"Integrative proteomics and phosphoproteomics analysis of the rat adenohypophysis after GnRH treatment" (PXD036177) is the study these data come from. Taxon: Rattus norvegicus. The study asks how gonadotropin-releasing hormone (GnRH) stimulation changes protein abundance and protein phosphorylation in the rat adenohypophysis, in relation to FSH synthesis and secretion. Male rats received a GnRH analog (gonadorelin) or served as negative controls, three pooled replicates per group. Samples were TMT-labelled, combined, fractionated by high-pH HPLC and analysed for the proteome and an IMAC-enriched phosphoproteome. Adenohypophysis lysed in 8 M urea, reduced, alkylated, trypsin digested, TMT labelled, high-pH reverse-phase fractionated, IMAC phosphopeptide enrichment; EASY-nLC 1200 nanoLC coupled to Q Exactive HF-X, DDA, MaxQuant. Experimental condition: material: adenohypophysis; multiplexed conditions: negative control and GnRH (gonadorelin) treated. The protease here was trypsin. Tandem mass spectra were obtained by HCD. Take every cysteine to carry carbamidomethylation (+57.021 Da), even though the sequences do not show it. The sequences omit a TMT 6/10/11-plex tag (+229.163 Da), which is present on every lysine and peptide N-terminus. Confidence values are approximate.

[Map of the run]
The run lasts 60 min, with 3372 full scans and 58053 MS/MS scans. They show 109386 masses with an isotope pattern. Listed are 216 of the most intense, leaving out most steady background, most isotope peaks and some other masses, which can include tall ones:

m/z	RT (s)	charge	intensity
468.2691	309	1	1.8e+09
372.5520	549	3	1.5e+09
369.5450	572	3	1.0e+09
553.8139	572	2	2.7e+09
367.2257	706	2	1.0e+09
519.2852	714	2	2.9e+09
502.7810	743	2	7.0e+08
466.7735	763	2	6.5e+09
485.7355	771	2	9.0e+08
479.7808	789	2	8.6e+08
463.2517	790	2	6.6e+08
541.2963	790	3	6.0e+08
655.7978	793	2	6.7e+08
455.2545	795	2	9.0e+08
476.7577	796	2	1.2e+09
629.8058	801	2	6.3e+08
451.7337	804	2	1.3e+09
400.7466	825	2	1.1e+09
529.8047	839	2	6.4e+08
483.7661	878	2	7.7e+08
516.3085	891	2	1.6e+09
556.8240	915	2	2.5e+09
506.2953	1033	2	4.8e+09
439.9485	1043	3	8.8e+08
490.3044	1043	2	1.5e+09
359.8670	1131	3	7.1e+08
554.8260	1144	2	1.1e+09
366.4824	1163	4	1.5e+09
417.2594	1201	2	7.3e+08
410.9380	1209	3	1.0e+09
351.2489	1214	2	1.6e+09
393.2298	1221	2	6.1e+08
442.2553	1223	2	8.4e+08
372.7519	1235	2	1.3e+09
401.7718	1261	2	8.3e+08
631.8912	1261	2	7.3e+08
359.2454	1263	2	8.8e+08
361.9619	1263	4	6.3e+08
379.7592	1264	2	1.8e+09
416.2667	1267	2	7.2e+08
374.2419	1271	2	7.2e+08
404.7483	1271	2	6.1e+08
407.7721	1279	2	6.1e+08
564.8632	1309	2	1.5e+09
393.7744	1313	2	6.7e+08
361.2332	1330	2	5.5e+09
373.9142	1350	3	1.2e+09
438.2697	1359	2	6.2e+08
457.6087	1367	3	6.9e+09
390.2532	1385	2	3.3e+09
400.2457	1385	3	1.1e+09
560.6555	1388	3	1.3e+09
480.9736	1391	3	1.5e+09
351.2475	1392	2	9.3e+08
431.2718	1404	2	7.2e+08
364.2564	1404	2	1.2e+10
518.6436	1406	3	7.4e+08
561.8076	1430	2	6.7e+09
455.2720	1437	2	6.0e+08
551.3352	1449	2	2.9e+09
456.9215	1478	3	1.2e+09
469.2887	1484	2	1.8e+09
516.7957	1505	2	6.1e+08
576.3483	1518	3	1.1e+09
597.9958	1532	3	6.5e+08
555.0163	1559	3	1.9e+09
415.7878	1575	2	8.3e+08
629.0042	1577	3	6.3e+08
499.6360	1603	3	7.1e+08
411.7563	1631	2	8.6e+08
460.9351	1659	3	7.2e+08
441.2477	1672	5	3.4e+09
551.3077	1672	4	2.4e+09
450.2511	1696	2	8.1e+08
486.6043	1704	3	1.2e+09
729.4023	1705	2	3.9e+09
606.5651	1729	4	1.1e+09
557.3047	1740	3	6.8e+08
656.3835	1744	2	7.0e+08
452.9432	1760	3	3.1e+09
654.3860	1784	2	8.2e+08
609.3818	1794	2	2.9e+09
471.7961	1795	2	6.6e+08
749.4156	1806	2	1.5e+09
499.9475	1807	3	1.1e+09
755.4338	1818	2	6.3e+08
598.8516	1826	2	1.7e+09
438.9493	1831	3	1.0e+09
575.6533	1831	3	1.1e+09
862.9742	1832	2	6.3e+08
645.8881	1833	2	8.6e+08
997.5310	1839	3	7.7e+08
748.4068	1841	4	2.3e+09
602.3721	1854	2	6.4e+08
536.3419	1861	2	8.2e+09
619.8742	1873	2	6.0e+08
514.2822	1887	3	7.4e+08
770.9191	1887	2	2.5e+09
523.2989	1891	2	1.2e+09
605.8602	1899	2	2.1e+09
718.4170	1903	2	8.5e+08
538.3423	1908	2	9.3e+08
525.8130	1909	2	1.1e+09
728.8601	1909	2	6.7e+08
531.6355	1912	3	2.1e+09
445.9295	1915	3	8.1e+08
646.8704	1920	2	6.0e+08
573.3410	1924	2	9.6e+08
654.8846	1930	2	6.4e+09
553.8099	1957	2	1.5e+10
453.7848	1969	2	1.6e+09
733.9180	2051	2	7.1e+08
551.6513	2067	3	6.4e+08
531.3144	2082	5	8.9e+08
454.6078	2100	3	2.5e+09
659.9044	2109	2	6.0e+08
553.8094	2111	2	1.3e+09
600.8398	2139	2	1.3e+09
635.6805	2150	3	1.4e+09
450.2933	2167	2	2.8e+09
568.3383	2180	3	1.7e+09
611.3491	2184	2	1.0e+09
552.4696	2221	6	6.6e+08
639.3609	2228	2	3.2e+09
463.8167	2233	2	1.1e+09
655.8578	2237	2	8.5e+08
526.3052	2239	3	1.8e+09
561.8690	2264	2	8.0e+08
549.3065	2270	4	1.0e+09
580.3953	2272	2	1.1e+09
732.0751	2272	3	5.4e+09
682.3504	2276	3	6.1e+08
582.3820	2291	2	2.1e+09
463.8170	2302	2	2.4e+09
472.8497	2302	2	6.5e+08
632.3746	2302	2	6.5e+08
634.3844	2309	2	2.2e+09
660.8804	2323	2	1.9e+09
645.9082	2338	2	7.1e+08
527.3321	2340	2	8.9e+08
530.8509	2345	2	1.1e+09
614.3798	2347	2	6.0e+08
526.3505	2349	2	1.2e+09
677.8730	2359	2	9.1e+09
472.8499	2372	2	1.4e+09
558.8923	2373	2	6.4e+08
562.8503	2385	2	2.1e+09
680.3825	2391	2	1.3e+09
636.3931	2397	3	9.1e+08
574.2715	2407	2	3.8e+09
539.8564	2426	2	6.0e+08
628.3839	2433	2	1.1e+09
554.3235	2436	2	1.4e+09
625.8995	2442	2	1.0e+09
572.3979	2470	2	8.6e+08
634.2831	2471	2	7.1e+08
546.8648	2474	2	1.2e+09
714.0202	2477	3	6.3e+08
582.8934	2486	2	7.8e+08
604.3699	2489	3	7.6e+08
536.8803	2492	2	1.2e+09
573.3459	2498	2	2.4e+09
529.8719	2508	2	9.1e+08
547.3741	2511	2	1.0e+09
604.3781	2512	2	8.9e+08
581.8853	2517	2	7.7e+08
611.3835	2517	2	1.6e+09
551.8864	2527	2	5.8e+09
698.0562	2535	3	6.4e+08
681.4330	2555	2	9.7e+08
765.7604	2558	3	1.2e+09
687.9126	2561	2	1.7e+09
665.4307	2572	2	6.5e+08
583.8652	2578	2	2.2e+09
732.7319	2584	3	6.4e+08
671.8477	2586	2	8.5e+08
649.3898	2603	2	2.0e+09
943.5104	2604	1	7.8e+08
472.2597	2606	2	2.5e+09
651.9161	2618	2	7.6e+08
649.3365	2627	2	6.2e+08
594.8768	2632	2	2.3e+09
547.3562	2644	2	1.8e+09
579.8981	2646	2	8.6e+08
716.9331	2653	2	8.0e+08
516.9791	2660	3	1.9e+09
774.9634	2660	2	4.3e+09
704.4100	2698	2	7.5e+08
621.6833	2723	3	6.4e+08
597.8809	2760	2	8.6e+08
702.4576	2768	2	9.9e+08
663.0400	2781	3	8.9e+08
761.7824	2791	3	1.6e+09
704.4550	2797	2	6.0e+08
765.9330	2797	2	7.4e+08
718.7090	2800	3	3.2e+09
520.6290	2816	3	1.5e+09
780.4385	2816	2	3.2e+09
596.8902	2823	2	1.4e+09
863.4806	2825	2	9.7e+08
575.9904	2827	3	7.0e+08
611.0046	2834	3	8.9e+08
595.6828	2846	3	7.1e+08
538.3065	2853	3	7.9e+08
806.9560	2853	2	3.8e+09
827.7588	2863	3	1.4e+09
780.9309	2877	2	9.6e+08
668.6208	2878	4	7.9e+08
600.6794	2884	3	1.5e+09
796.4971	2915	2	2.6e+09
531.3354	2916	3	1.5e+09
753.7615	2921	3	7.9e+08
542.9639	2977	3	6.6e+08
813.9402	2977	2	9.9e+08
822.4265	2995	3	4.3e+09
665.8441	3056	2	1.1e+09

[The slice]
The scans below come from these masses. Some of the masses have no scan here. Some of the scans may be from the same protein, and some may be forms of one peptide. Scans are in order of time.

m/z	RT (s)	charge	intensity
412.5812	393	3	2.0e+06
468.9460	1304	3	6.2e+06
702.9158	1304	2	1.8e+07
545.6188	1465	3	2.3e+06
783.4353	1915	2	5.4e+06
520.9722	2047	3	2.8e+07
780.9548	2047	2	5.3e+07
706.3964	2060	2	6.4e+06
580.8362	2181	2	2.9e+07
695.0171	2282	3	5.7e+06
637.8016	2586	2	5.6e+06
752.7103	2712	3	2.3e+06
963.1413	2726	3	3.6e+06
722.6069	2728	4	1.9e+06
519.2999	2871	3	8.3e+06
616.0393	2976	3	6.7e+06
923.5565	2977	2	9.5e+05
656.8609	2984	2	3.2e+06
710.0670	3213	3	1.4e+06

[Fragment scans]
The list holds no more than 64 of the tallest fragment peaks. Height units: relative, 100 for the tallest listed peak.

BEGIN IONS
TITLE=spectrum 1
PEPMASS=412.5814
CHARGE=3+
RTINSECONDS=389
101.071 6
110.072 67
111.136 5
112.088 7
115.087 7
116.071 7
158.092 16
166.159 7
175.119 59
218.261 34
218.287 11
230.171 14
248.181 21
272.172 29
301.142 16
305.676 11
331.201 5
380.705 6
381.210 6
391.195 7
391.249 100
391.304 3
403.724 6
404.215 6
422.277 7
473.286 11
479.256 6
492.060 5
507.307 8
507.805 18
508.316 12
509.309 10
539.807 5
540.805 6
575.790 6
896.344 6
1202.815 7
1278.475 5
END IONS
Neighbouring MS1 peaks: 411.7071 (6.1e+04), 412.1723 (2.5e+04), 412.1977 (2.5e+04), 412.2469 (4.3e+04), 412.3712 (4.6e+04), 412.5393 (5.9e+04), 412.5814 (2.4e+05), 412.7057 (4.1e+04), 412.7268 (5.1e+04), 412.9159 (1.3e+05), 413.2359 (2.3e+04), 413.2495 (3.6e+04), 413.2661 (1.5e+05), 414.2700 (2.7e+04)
Peptide matches: no peptide assigned

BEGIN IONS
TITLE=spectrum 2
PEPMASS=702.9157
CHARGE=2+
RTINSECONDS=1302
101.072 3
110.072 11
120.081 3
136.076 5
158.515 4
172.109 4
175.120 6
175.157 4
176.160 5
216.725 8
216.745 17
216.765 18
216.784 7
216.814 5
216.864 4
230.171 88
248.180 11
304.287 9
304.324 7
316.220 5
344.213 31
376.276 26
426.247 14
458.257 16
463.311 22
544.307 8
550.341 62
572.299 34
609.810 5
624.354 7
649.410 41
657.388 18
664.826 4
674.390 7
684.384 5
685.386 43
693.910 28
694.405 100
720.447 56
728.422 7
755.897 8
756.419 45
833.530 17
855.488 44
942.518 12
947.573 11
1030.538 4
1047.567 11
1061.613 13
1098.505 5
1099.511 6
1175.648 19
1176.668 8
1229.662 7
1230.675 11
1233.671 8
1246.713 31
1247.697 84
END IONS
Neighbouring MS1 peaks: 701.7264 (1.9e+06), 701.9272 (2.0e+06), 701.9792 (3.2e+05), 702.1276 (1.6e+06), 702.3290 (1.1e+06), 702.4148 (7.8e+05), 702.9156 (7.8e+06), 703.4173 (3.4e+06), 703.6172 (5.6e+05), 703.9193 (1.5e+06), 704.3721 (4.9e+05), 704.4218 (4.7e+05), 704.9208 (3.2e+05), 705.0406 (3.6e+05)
Peptide matches:
- NNNLAVSSK	99%
Assignments: 376.276 = y1 | 463.311 = y2 | 550.341 = y3 | 649.410 = y4 | 720.447 = y5 | 833.530 = y6 | 947.573 = y7 | 1061.613 = y8 | 344.213 = b1 | 458.257 = b2 | 572.299 = b3 | 685.386 = b4 | 756.419 = b5 | 855.488 = b6 | 942.518 = b7 | 316.220 = a1 | 544.307 = a3 | 657.388 = a4 | 728.422 = a5 | 693.910 = precursor-H2O++ | 694.405 = precursor-NH3++ | 230.171 = whole tag

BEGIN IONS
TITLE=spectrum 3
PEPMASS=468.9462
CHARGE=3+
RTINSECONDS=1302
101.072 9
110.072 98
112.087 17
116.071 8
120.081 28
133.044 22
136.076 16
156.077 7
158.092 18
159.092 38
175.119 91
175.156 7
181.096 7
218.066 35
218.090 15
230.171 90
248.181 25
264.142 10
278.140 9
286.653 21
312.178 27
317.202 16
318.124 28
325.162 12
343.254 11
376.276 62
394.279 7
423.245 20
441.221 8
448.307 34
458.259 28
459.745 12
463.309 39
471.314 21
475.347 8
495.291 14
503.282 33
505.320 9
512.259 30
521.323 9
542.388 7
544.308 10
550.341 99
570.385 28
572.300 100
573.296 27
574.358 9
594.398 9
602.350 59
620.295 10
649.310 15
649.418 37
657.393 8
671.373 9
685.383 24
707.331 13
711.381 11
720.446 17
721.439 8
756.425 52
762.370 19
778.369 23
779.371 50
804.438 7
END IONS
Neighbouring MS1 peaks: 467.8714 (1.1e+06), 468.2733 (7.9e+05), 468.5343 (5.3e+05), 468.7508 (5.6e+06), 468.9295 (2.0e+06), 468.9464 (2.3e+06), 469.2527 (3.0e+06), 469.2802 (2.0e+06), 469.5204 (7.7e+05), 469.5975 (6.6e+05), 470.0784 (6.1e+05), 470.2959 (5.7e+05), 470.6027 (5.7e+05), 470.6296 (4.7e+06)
The same neutral mass as scan 2, at another charge and at about the same time. Recurring here: that scan's b3, b4, b5, y1, y2, y3, y4 and y5.
Peptide matches:
- NNNLAVSSK	99%
Assignments: 376.276 = y1 | 463.309 = y2 | 550.341 = y3 | 649.418 = y4 | 720.446 = y5 | 458.259 = b2 | 572.300 = b3 | 685.383 = b4 | 756.425 = b5 | 544.308 = a3 | 657.393 = a4 | 230.171 = whole tag

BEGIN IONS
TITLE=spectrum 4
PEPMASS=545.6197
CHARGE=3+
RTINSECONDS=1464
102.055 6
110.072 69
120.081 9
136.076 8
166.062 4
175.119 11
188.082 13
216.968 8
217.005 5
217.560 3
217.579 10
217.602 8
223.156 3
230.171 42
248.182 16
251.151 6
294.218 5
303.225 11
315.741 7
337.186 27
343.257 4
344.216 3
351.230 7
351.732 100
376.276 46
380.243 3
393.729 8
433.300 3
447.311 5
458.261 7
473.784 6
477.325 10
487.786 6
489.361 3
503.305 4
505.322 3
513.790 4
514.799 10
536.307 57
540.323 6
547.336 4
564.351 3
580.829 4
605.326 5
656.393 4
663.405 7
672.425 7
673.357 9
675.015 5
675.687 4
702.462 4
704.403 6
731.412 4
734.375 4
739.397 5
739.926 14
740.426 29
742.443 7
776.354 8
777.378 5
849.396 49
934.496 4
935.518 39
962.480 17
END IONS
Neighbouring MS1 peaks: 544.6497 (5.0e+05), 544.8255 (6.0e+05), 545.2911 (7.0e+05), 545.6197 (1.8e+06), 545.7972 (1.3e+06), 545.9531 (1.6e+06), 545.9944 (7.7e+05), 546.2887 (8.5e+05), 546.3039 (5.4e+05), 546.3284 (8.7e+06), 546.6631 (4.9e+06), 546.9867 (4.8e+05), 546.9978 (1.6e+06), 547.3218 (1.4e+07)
Peptide matches:
- NNFEDLHCK	99%
Assignments: 376.276 = y1 | 536.307 = y2 | 337.186 = y3++ | 393.729 = y4++ | 344.216 = b1 | 458.261 = b2 | 605.326 = b3 | 734.375 = b4 | 849.396 = b5 | 962.480 = b6 | 102.055 = immonium E | 110.072 = immonium H | 120.081 = immonium F | 230.171 = whole tag

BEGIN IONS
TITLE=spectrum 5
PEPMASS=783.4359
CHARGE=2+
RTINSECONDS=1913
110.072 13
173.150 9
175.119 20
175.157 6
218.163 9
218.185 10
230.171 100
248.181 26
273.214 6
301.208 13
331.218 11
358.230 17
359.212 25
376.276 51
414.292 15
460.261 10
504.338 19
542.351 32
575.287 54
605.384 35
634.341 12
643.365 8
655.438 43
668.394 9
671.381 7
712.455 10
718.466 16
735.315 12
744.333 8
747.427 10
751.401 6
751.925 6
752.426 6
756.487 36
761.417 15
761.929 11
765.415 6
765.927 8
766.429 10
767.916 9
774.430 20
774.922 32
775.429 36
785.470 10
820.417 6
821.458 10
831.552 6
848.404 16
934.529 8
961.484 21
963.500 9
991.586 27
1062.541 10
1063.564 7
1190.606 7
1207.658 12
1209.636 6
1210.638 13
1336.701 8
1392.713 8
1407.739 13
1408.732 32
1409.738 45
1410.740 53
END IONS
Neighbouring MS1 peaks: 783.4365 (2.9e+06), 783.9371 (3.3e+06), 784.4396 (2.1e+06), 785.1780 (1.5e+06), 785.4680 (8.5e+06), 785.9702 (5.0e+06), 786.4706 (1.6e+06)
Peptide matches:
- ETDCLLTQK	99%
Assignments: 376.276 = y1 | 504.338 = y2 | 605.384 = y3 | 718.466 = y4 | 831.552 = y5 | 991.586 = y6 | 1207.658 = y8 | 359.212 = b1 | 460.261 = b2 | 575.287 = b3 | 735.315 = b4 | 848.404 = b5 | 961.484 = b6 | 1062.541 = b7 | 1190.606 = b8 | 331.218 = a1 | 774.430 = precursor-H2O++ | 774.922 = precursor-NH3++ | 230.171 = whole tag | 775.429 = precursor-NH3++ M+1

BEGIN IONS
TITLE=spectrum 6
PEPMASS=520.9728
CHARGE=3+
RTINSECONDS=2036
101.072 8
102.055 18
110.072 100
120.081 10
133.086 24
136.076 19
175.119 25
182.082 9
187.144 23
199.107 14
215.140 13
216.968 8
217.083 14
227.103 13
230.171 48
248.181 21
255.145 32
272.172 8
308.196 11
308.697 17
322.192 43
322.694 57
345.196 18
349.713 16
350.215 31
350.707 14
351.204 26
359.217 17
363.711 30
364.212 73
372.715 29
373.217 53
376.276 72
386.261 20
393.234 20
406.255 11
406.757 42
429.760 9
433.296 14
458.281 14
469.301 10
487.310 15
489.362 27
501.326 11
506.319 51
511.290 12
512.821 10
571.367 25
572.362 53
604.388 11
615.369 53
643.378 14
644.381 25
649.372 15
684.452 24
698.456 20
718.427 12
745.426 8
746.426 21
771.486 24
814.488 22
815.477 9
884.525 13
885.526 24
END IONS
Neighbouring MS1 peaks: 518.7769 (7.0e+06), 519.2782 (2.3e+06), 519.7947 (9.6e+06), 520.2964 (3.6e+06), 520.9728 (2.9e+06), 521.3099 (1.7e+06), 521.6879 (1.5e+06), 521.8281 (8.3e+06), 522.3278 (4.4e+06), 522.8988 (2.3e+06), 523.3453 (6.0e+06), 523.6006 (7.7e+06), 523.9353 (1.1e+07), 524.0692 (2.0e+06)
Peptide matches:
- GVTQIDNDLK	99%
Assignments: 376.276 = y1 | 489.362 = y2 | 604.388 = y3 | 718.427 = y4 | 386.261 = b2 | 487.310 = b3 | 615.369 = b4 | 351.204 = y4-NH3++ | 469.301 = b3-H2O | 101.072 = immonium Q | 230.171 = whole tag
Likely interfering peptide: DLILSPR (2+), giving 175.119 = y1 | 272.172 = y2 | 458.281 = b2 | 571.367 = b3 | 684.452 = b4 | 698.456 = y6 | 771.486 = b5

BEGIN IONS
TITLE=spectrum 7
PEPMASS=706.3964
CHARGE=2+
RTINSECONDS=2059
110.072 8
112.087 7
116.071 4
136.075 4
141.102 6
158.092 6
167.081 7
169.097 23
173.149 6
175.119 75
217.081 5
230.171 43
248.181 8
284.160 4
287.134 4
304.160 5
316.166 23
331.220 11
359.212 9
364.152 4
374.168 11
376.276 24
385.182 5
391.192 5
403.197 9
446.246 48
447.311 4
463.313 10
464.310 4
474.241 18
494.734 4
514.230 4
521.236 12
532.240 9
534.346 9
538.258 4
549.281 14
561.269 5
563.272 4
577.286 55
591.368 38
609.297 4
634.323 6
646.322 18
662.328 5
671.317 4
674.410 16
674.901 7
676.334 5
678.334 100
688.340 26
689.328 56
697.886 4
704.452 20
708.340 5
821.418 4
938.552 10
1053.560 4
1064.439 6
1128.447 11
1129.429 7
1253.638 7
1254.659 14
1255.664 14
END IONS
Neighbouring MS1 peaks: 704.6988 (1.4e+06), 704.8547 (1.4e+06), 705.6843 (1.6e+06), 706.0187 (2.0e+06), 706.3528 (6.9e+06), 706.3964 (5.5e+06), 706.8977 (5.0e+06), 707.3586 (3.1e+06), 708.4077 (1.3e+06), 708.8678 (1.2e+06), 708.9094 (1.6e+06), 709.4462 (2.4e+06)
Peptide matches:
- EDSFLGSAK	99%
Assignments: 376.276 = y1 | 447.311 = y2 | 534.346 = y3 | 591.368 = y4 | 704.452 = y5 | 938.552 = y7 | 359.212 = b1 | 474.241 = b2 | 561.269 = b3 | 708.340 = b4 | 821.418 = b5 | 331.220 = a1 | 446.246 = a2 | 697.886 = precursor-NH3++ | 230.171 = whole tag

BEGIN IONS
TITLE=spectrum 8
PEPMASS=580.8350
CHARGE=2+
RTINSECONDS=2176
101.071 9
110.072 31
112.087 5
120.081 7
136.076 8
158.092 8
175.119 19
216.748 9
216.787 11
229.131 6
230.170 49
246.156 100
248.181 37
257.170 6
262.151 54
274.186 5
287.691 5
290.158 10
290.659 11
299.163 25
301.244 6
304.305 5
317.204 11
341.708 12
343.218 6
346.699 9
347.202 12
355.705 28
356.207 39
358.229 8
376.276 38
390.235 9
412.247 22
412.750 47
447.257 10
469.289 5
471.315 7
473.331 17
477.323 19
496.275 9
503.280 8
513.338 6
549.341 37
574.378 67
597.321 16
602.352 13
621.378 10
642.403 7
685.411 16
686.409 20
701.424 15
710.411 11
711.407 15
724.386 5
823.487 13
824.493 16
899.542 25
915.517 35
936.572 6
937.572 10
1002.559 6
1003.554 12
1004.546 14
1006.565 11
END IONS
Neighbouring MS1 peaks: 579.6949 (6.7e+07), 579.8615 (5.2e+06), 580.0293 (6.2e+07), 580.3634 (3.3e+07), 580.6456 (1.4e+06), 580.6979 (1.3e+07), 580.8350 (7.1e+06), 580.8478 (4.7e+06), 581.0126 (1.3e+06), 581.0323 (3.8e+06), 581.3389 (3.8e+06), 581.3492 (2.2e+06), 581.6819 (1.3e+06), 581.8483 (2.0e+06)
Peptide matches:
- SWVVVDAR	99%
Assignments: 175.119 = y1 | 246.156 = y2 | 317.204 = b1 | 503.280 = b2 | 602.352 = b3 | 701.424 = b4 | 915.517 = b6 | 158.092 = y1-NH3 | 229.131 = y2-NH3 | 112.087 = immonium R-NH3 | 230.170 = whole tag

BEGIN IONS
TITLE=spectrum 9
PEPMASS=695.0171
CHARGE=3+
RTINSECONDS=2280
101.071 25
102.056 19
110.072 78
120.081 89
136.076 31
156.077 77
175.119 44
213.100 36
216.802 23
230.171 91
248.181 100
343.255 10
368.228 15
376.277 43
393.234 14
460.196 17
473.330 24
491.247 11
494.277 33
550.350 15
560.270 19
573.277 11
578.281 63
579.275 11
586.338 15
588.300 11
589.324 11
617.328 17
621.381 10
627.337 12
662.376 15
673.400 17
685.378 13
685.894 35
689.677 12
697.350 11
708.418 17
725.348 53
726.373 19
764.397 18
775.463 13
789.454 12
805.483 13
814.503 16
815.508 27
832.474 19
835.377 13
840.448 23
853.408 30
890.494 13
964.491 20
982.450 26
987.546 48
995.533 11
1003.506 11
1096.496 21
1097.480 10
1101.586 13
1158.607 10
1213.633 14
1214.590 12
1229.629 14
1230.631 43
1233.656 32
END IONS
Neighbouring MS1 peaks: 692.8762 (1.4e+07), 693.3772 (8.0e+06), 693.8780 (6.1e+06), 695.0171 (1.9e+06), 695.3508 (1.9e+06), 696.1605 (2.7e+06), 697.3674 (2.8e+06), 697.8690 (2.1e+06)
Peptide matches:
- YSHFPDFSYSASSK at M+2	65%
Assignments: 376.277 = y1 | 550.350 = y3 | 621.381 = y4 | 708.418 = y5 | 393.234 = b1 | 617.328 = b3 | 764.397 = b4 | 853.408 = b13++ | 589.324 = a3 | 110.072 = immonium H | 120.081 = immonium F | 136.076 = immonium Y | 230.171 = whole tag

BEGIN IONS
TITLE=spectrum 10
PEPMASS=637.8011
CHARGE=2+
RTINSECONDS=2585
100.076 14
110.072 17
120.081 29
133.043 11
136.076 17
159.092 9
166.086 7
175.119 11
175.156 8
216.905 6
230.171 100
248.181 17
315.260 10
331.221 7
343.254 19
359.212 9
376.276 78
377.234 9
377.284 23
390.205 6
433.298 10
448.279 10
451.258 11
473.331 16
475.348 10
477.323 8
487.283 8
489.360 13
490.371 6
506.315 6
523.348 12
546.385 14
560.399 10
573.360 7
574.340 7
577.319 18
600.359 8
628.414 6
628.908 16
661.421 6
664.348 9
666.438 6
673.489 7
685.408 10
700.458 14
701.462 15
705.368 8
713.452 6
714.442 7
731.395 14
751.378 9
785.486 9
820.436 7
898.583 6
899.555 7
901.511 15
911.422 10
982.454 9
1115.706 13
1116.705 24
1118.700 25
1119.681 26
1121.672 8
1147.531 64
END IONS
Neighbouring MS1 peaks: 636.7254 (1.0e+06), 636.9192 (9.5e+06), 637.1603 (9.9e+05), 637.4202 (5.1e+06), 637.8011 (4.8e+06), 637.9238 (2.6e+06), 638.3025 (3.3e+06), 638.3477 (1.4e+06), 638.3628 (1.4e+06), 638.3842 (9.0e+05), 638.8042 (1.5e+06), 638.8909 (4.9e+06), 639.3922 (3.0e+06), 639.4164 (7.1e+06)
Peptide matches: none found

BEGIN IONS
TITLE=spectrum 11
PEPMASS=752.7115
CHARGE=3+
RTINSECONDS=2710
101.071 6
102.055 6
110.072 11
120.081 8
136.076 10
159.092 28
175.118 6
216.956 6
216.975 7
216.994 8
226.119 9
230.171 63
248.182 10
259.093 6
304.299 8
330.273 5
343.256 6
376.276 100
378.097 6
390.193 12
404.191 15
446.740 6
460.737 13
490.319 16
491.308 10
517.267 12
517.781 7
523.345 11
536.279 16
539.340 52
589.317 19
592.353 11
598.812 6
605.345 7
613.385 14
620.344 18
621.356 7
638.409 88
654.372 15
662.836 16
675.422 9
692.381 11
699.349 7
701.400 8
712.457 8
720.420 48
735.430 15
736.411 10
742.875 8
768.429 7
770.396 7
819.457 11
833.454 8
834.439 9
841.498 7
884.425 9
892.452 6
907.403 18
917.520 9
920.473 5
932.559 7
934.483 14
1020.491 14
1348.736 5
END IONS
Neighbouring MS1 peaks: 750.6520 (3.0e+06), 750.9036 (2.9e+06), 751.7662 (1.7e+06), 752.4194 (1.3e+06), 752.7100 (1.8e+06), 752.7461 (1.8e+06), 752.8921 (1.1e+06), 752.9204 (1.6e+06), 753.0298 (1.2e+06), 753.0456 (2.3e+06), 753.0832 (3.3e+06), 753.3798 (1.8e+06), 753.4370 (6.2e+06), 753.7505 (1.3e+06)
Peptide matches:
- AALQVEEESWNAYPYTR	90%
Assignments: 175.118 = y1 | 536.279 = y4 | 699.349 = y5 | 770.396 = y6 | 884.425 = y7 | 613.385 = b4 | 712.457 = b5 | 841.498 = b6 | 101.071 = immonium Q | 102.055 = immonium E | 136.076 = immonium Y | 159.092 = immonium W | 230.171 = whole tag

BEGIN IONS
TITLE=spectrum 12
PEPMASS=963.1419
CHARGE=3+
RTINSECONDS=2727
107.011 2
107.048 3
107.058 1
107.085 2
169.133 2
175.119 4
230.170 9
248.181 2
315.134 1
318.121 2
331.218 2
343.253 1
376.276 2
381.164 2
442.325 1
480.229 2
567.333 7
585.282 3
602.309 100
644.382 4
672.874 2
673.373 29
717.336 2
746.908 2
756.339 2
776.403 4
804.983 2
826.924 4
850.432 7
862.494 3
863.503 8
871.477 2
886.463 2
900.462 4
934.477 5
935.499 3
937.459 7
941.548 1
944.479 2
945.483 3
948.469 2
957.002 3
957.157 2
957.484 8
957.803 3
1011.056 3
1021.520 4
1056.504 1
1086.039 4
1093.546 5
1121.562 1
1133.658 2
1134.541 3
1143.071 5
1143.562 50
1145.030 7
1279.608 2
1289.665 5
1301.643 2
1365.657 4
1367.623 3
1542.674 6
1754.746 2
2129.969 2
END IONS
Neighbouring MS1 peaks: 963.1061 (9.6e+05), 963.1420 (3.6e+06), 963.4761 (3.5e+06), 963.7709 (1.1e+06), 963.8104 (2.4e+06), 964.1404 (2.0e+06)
Peptide matches:
- TTSGAEKPDFCFLEEDPGICR	99%
Assignments: 175.119 = y1 | 602.309 = y5 | 717.336 = y6 | 1542.674 = y12 | 1754.746 = y14 | 1056.504 = y15++ | 331.218 = b1 | 776.403 = b6 | 1133.658 = b7 | 567.333 = b7++ | 673.373 = b9++ | 746.908 = b10++ | 826.924 = b11++ | 900.462 = b12++ | 957.002 = b13++ | 1021.520 = b14++ | 1086.039 = b15++ | 1143.562 = b16++ | 318.121 = y2-NH3 | 585.282 = y5-NH3 | 1134.541 = b16-H2O++ | 230.170 = whole tag

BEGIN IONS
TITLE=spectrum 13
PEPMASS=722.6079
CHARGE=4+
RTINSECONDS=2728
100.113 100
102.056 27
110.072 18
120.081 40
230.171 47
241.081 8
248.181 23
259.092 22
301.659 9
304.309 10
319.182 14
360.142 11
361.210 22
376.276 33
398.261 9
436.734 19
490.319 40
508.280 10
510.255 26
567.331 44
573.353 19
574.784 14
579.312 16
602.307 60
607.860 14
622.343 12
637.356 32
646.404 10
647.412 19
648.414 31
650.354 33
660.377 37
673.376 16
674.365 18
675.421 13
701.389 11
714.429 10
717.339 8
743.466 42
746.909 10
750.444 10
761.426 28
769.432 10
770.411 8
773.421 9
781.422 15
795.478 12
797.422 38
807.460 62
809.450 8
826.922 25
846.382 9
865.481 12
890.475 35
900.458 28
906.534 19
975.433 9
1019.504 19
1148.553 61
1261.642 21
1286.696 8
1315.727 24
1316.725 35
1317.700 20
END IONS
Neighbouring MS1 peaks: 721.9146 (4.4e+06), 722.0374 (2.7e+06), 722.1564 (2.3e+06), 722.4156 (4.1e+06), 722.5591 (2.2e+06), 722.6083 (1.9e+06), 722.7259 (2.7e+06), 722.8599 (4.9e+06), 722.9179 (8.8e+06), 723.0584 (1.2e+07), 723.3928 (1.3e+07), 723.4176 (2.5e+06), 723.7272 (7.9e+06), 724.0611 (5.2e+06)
Same neutral mass as scan 12, at another charge and at about the same time. The peaks in common include scan 12's b7++, b9++, b10++, b11++, b12++, y5 and y6.
Peptide matches:
- TTSGAEKPDFCFLEEDPGICR	90%
Assignments: 602.307 = y5 | 301.659 = y5++ | 717.339 = y6 | 846.382 = y7 | 975.433 = y8 | 567.331 = b7++ | 673.376 = b9++ | 746.909 = b10++ | 826.922 = b11++ | 900.458 = b12++ | 102.056 = immonium E | 120.081 = immonium F | 230.171 = whole tag

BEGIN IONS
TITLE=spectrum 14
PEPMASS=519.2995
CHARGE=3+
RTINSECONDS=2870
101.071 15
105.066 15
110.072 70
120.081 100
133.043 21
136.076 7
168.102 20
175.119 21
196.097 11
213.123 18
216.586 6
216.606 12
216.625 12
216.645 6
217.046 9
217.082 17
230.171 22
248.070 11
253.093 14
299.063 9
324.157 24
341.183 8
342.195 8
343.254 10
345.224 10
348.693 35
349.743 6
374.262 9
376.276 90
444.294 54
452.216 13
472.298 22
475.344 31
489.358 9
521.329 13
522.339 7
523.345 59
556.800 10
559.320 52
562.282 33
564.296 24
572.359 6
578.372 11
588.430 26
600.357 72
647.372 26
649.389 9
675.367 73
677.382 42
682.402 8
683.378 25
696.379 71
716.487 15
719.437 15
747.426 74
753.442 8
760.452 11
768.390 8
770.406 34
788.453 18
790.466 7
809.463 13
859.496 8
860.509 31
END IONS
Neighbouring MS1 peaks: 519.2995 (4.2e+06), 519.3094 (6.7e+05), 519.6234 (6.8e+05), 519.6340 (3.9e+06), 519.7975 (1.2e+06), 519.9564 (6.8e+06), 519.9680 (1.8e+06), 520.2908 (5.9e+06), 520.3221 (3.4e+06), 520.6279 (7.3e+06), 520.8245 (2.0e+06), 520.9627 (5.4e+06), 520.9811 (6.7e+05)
Peptide matches:
- IEQFIHDVGLR	99%
Assignments: 175.119 = y1 | 345.224 = y3 | 444.294 = y4 | 559.320 = y5 | 696.379 = y6 | 348.693 = y6++ | 809.463 = y7 | 343.254 = b1 | 472.298 = b2 | 600.357 = b3 | 747.426 = b4 | 860.509 = b5 | 556.800 = b7++ | 572.359 = a3 | 253.093 = int HD | 101.071 = immonium Q | 110.072 = immonium H | 120.081 = immonium F | 230.171 = whole tag

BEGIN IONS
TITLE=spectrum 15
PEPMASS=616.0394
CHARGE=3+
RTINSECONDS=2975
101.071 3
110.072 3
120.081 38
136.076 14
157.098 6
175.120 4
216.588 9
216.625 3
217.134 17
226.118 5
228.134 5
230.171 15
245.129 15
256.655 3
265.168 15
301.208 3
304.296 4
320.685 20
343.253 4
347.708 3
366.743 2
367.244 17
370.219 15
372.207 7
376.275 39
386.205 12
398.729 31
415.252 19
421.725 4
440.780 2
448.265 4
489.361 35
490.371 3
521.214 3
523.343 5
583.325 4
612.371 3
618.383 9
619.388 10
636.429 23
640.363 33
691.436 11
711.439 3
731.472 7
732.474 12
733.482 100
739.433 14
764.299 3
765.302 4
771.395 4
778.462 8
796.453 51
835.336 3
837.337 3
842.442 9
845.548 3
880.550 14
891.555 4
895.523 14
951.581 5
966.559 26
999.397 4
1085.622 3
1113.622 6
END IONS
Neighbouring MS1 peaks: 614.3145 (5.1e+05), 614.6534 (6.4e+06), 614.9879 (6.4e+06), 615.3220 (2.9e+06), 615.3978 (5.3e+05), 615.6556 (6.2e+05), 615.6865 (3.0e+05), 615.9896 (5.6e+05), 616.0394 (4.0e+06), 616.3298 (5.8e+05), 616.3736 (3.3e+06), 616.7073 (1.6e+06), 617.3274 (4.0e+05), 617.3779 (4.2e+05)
Peptide matches:
- ANPQVGVAFPFIK	99%
Assignments: 376.275 = y1 | 489.361 = y2 | 636.429 = y3 | 733.482 = y4 | 367.244 = y4++ | 880.550 = y5 | 440.780 = y5++ | 951.581 = y6 | 301.208 = b1 | 415.252 = b2 | 640.363 = b4 | 739.433 = b5 | 796.453 = b6 | 895.523 = b7 | 966.559 = b8 | 1113.622 = b9 | 612.371 = a4 | 711.439 = a5 | 157.098 = int VG | 217.134 = int FP-CO | 226.118 = int PQ | 228.134 = int QV | 245.129 = int FP | 101.071 = immonium Q | 120.081 = immonium F | 230.171 = whole tag
Likely interfering peptide: IFQILYANEGECR (3+), giving 175.120 = y1 | 521.214 = y4 | 618.383 = b3 | 731.472 = b4 | 764.299 = y6 | 835.336 = y7

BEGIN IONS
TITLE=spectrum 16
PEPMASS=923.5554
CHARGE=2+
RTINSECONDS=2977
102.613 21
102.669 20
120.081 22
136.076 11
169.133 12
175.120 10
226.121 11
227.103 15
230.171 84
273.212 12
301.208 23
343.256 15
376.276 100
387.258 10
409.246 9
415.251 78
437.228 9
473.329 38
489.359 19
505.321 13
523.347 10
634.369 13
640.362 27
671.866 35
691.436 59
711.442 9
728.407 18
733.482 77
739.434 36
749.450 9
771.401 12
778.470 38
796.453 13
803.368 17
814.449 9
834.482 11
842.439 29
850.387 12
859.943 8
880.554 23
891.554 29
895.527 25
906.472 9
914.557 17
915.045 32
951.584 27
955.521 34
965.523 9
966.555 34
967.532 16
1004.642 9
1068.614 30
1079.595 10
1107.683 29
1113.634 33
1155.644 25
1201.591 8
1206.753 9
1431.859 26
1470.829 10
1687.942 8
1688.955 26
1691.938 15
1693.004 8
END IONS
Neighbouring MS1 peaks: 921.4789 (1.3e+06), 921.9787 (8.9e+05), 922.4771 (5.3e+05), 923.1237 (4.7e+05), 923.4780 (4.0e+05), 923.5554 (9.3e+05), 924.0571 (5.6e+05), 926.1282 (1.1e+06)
Same neutral mass as scan 15, at another charge and at about the same time. Recurring here: scan 15's b7, b8, b9, y1, y2, y4, y5 and y6.
Peptide matches:
- ANPQVGVAFPFIK	99%
Assignments: 376.276 = y1 | 489.359 = y2 | 733.482 = y4 | 880.554 = y5 | 951.584 = y6 | 1107.683 = y8 | 1206.753 = y9 | 1431.859 = y11 | 301.208 = b1 | 415.251 = b2 | 640.362 = b4 | 739.434 = b5 | 796.453 = b6 | 895.527 = b7 | 966.555 = b8 | 1113.634 = b9 | 1470.829 = b12 | 273.212 = a1 | 387.258 = a2 | 711.442 = a5 | 914.557 = precursor-H2O++ | 915.045 = precursor-NH3++ | 226.121 = int PQ | 120.081 = immonium F | 230.171 = whole tag

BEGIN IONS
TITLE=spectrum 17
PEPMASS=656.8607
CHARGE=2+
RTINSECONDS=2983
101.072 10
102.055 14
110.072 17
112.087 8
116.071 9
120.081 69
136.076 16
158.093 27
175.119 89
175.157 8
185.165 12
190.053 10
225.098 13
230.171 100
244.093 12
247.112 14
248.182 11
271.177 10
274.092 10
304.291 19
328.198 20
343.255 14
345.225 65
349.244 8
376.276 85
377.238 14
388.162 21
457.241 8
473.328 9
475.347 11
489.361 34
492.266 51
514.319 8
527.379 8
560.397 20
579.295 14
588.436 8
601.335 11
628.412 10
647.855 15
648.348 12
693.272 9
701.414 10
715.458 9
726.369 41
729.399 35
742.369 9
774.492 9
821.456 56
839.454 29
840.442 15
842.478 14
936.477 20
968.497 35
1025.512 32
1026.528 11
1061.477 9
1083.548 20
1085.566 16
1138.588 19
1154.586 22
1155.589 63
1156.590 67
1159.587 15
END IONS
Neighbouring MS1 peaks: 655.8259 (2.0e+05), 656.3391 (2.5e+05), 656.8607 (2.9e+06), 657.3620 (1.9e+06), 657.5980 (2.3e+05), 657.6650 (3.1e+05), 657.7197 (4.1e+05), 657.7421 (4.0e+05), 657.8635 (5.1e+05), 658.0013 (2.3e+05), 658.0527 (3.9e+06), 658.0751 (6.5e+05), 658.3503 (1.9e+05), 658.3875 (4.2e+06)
Peptide matches:
- FN(deam)SFLEGLR	99%
Assignments: 175.119 = y1 | 345.225 = y3 | 821.456 = y7 | 936.477 = y8 | 377.238 = b1 | 492.266 = b2 | 579.295 = b3 | 726.369 = b4 | 839.454 = b5 | 968.497 = b6 | 1025.512 = b7 | 1138.588 = b8 | 158.093 = y1-NH3 | 271.177 = y2-NH3 | 328.198 = y3-NH3 | 457.241 = y4-NH3 | 349.244 = a1 | 647.855 = precursor-H2O++ | 648.348 = precursor-NH3++ | 102.055 = immonium E | 112.087 = immonium R-NH3 | 120.081 = immonium F | 230.171 = whole tag

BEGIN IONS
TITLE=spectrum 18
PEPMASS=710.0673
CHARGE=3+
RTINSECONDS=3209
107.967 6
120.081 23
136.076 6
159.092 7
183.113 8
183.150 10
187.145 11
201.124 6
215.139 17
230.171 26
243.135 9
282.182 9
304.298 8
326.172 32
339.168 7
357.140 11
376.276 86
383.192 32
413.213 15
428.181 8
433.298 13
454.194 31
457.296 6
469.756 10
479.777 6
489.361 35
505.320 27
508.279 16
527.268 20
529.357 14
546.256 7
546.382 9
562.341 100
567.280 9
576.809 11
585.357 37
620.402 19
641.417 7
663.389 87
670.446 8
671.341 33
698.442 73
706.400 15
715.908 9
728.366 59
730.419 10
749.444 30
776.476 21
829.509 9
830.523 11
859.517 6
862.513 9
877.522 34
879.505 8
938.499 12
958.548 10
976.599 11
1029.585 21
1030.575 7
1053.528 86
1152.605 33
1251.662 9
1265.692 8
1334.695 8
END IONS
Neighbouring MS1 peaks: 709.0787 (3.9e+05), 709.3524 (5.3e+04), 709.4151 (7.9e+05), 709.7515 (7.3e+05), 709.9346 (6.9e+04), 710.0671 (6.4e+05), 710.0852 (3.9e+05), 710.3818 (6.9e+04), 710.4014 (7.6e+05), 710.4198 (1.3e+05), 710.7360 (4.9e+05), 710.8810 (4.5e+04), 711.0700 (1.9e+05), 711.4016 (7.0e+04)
Peptide matches:
- FMYGPLDVVTLTGEK	99%
Assignments: 376.276 = y1 | 505.320 = y2 | 562.341 = y3 | 663.389 = y4 | 776.476 = y5 | 877.522 = y6 | 976.599 = y7 | 508.279 = b2 | 671.341 = b3 | 728.366 = b4 | 938.499 = b6 | 1053.528 = b7 | 1152.605 = b8 | 1251.662 = b9 | 859.517 = y6-H2O | 1334.695 = b10-H2O | 183.113 = int VT-H2O | 187.145 = int TL-CO | 201.124 = int VT | 215.139 = int TL | 326.172 = int PLD | 383.192 = int GPLD | 120.081 = immonium F | 136.076 = immonium Y | 230.171 = whole tag

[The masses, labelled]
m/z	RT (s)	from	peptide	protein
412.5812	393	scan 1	no label	-
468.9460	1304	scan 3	NNNLAVSSK	Atp6v1c1
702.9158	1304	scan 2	NNNLAVSSK	Atp6v1c1
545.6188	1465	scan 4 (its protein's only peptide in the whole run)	NNFEDLHCK	Rabgap1l (rests on one peptide)
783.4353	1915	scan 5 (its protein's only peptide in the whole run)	ETDCLLTQK	Papola (rests on one peptide)
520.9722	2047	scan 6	GVTQIDNDLK	Atp6v1c1
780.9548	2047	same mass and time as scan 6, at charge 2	GVTQIDNDLK	Atp6v1c1
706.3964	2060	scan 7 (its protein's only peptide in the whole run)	EDSFLGSAK	Bbx (rests on one peptide)
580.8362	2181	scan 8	SWVVVDAR	Xrcc5
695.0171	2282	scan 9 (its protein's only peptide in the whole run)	YSHFPDFSYSASSK at M+2 (uncertain)	Bbx, if the peptide is right (rests on one peptide)
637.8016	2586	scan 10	no label	-
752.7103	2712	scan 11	AALQVEEESWNAYPYTR	Pitpnm1
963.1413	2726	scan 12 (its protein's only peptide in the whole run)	TTSGAEKPDFCFLEEDPGICR	Tfpi (rests on one peptide)
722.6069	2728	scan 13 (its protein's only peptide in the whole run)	TTSGAEKPDFCFLEEDPGICR	Tfpi (rests on one peptide)
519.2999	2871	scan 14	IEQFIHDVGLR	Pitpnm1
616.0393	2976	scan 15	ANPQVGVAFPFIK	Xrcc5
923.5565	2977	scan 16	ANPQVGVAFPFIK	Xrcc5
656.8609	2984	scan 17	FN(deam)SFLEGLR	Xrcc5
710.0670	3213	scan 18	FMYGPLDVVTLTGEK	Pitpnm1

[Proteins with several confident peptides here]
- Scans 2, 3 and 6: 2 peptides of V-type proton ATPase subunit C 1 (Atp6v1c1, Q5FVI6). These scans cover residues 29-37 and 128-137 of its 382 residues.
- Scans 8, 15, 16 and 17: 3 peptides of X-ray repair cross complementing 5 (Xrcc5, A0ABK0LB79). These scans cover residues 419-426, 545-557 and 800-808 of its 876 residues.
- Scans 11, 14 and 18: 3 peptides of Membrane-associated phosphatidylinositol transfer protein 1 (Pitpnm1, Q5U2N3). These scans cover residues 80-96, 206-216 and 937-951 of its 1242 residues.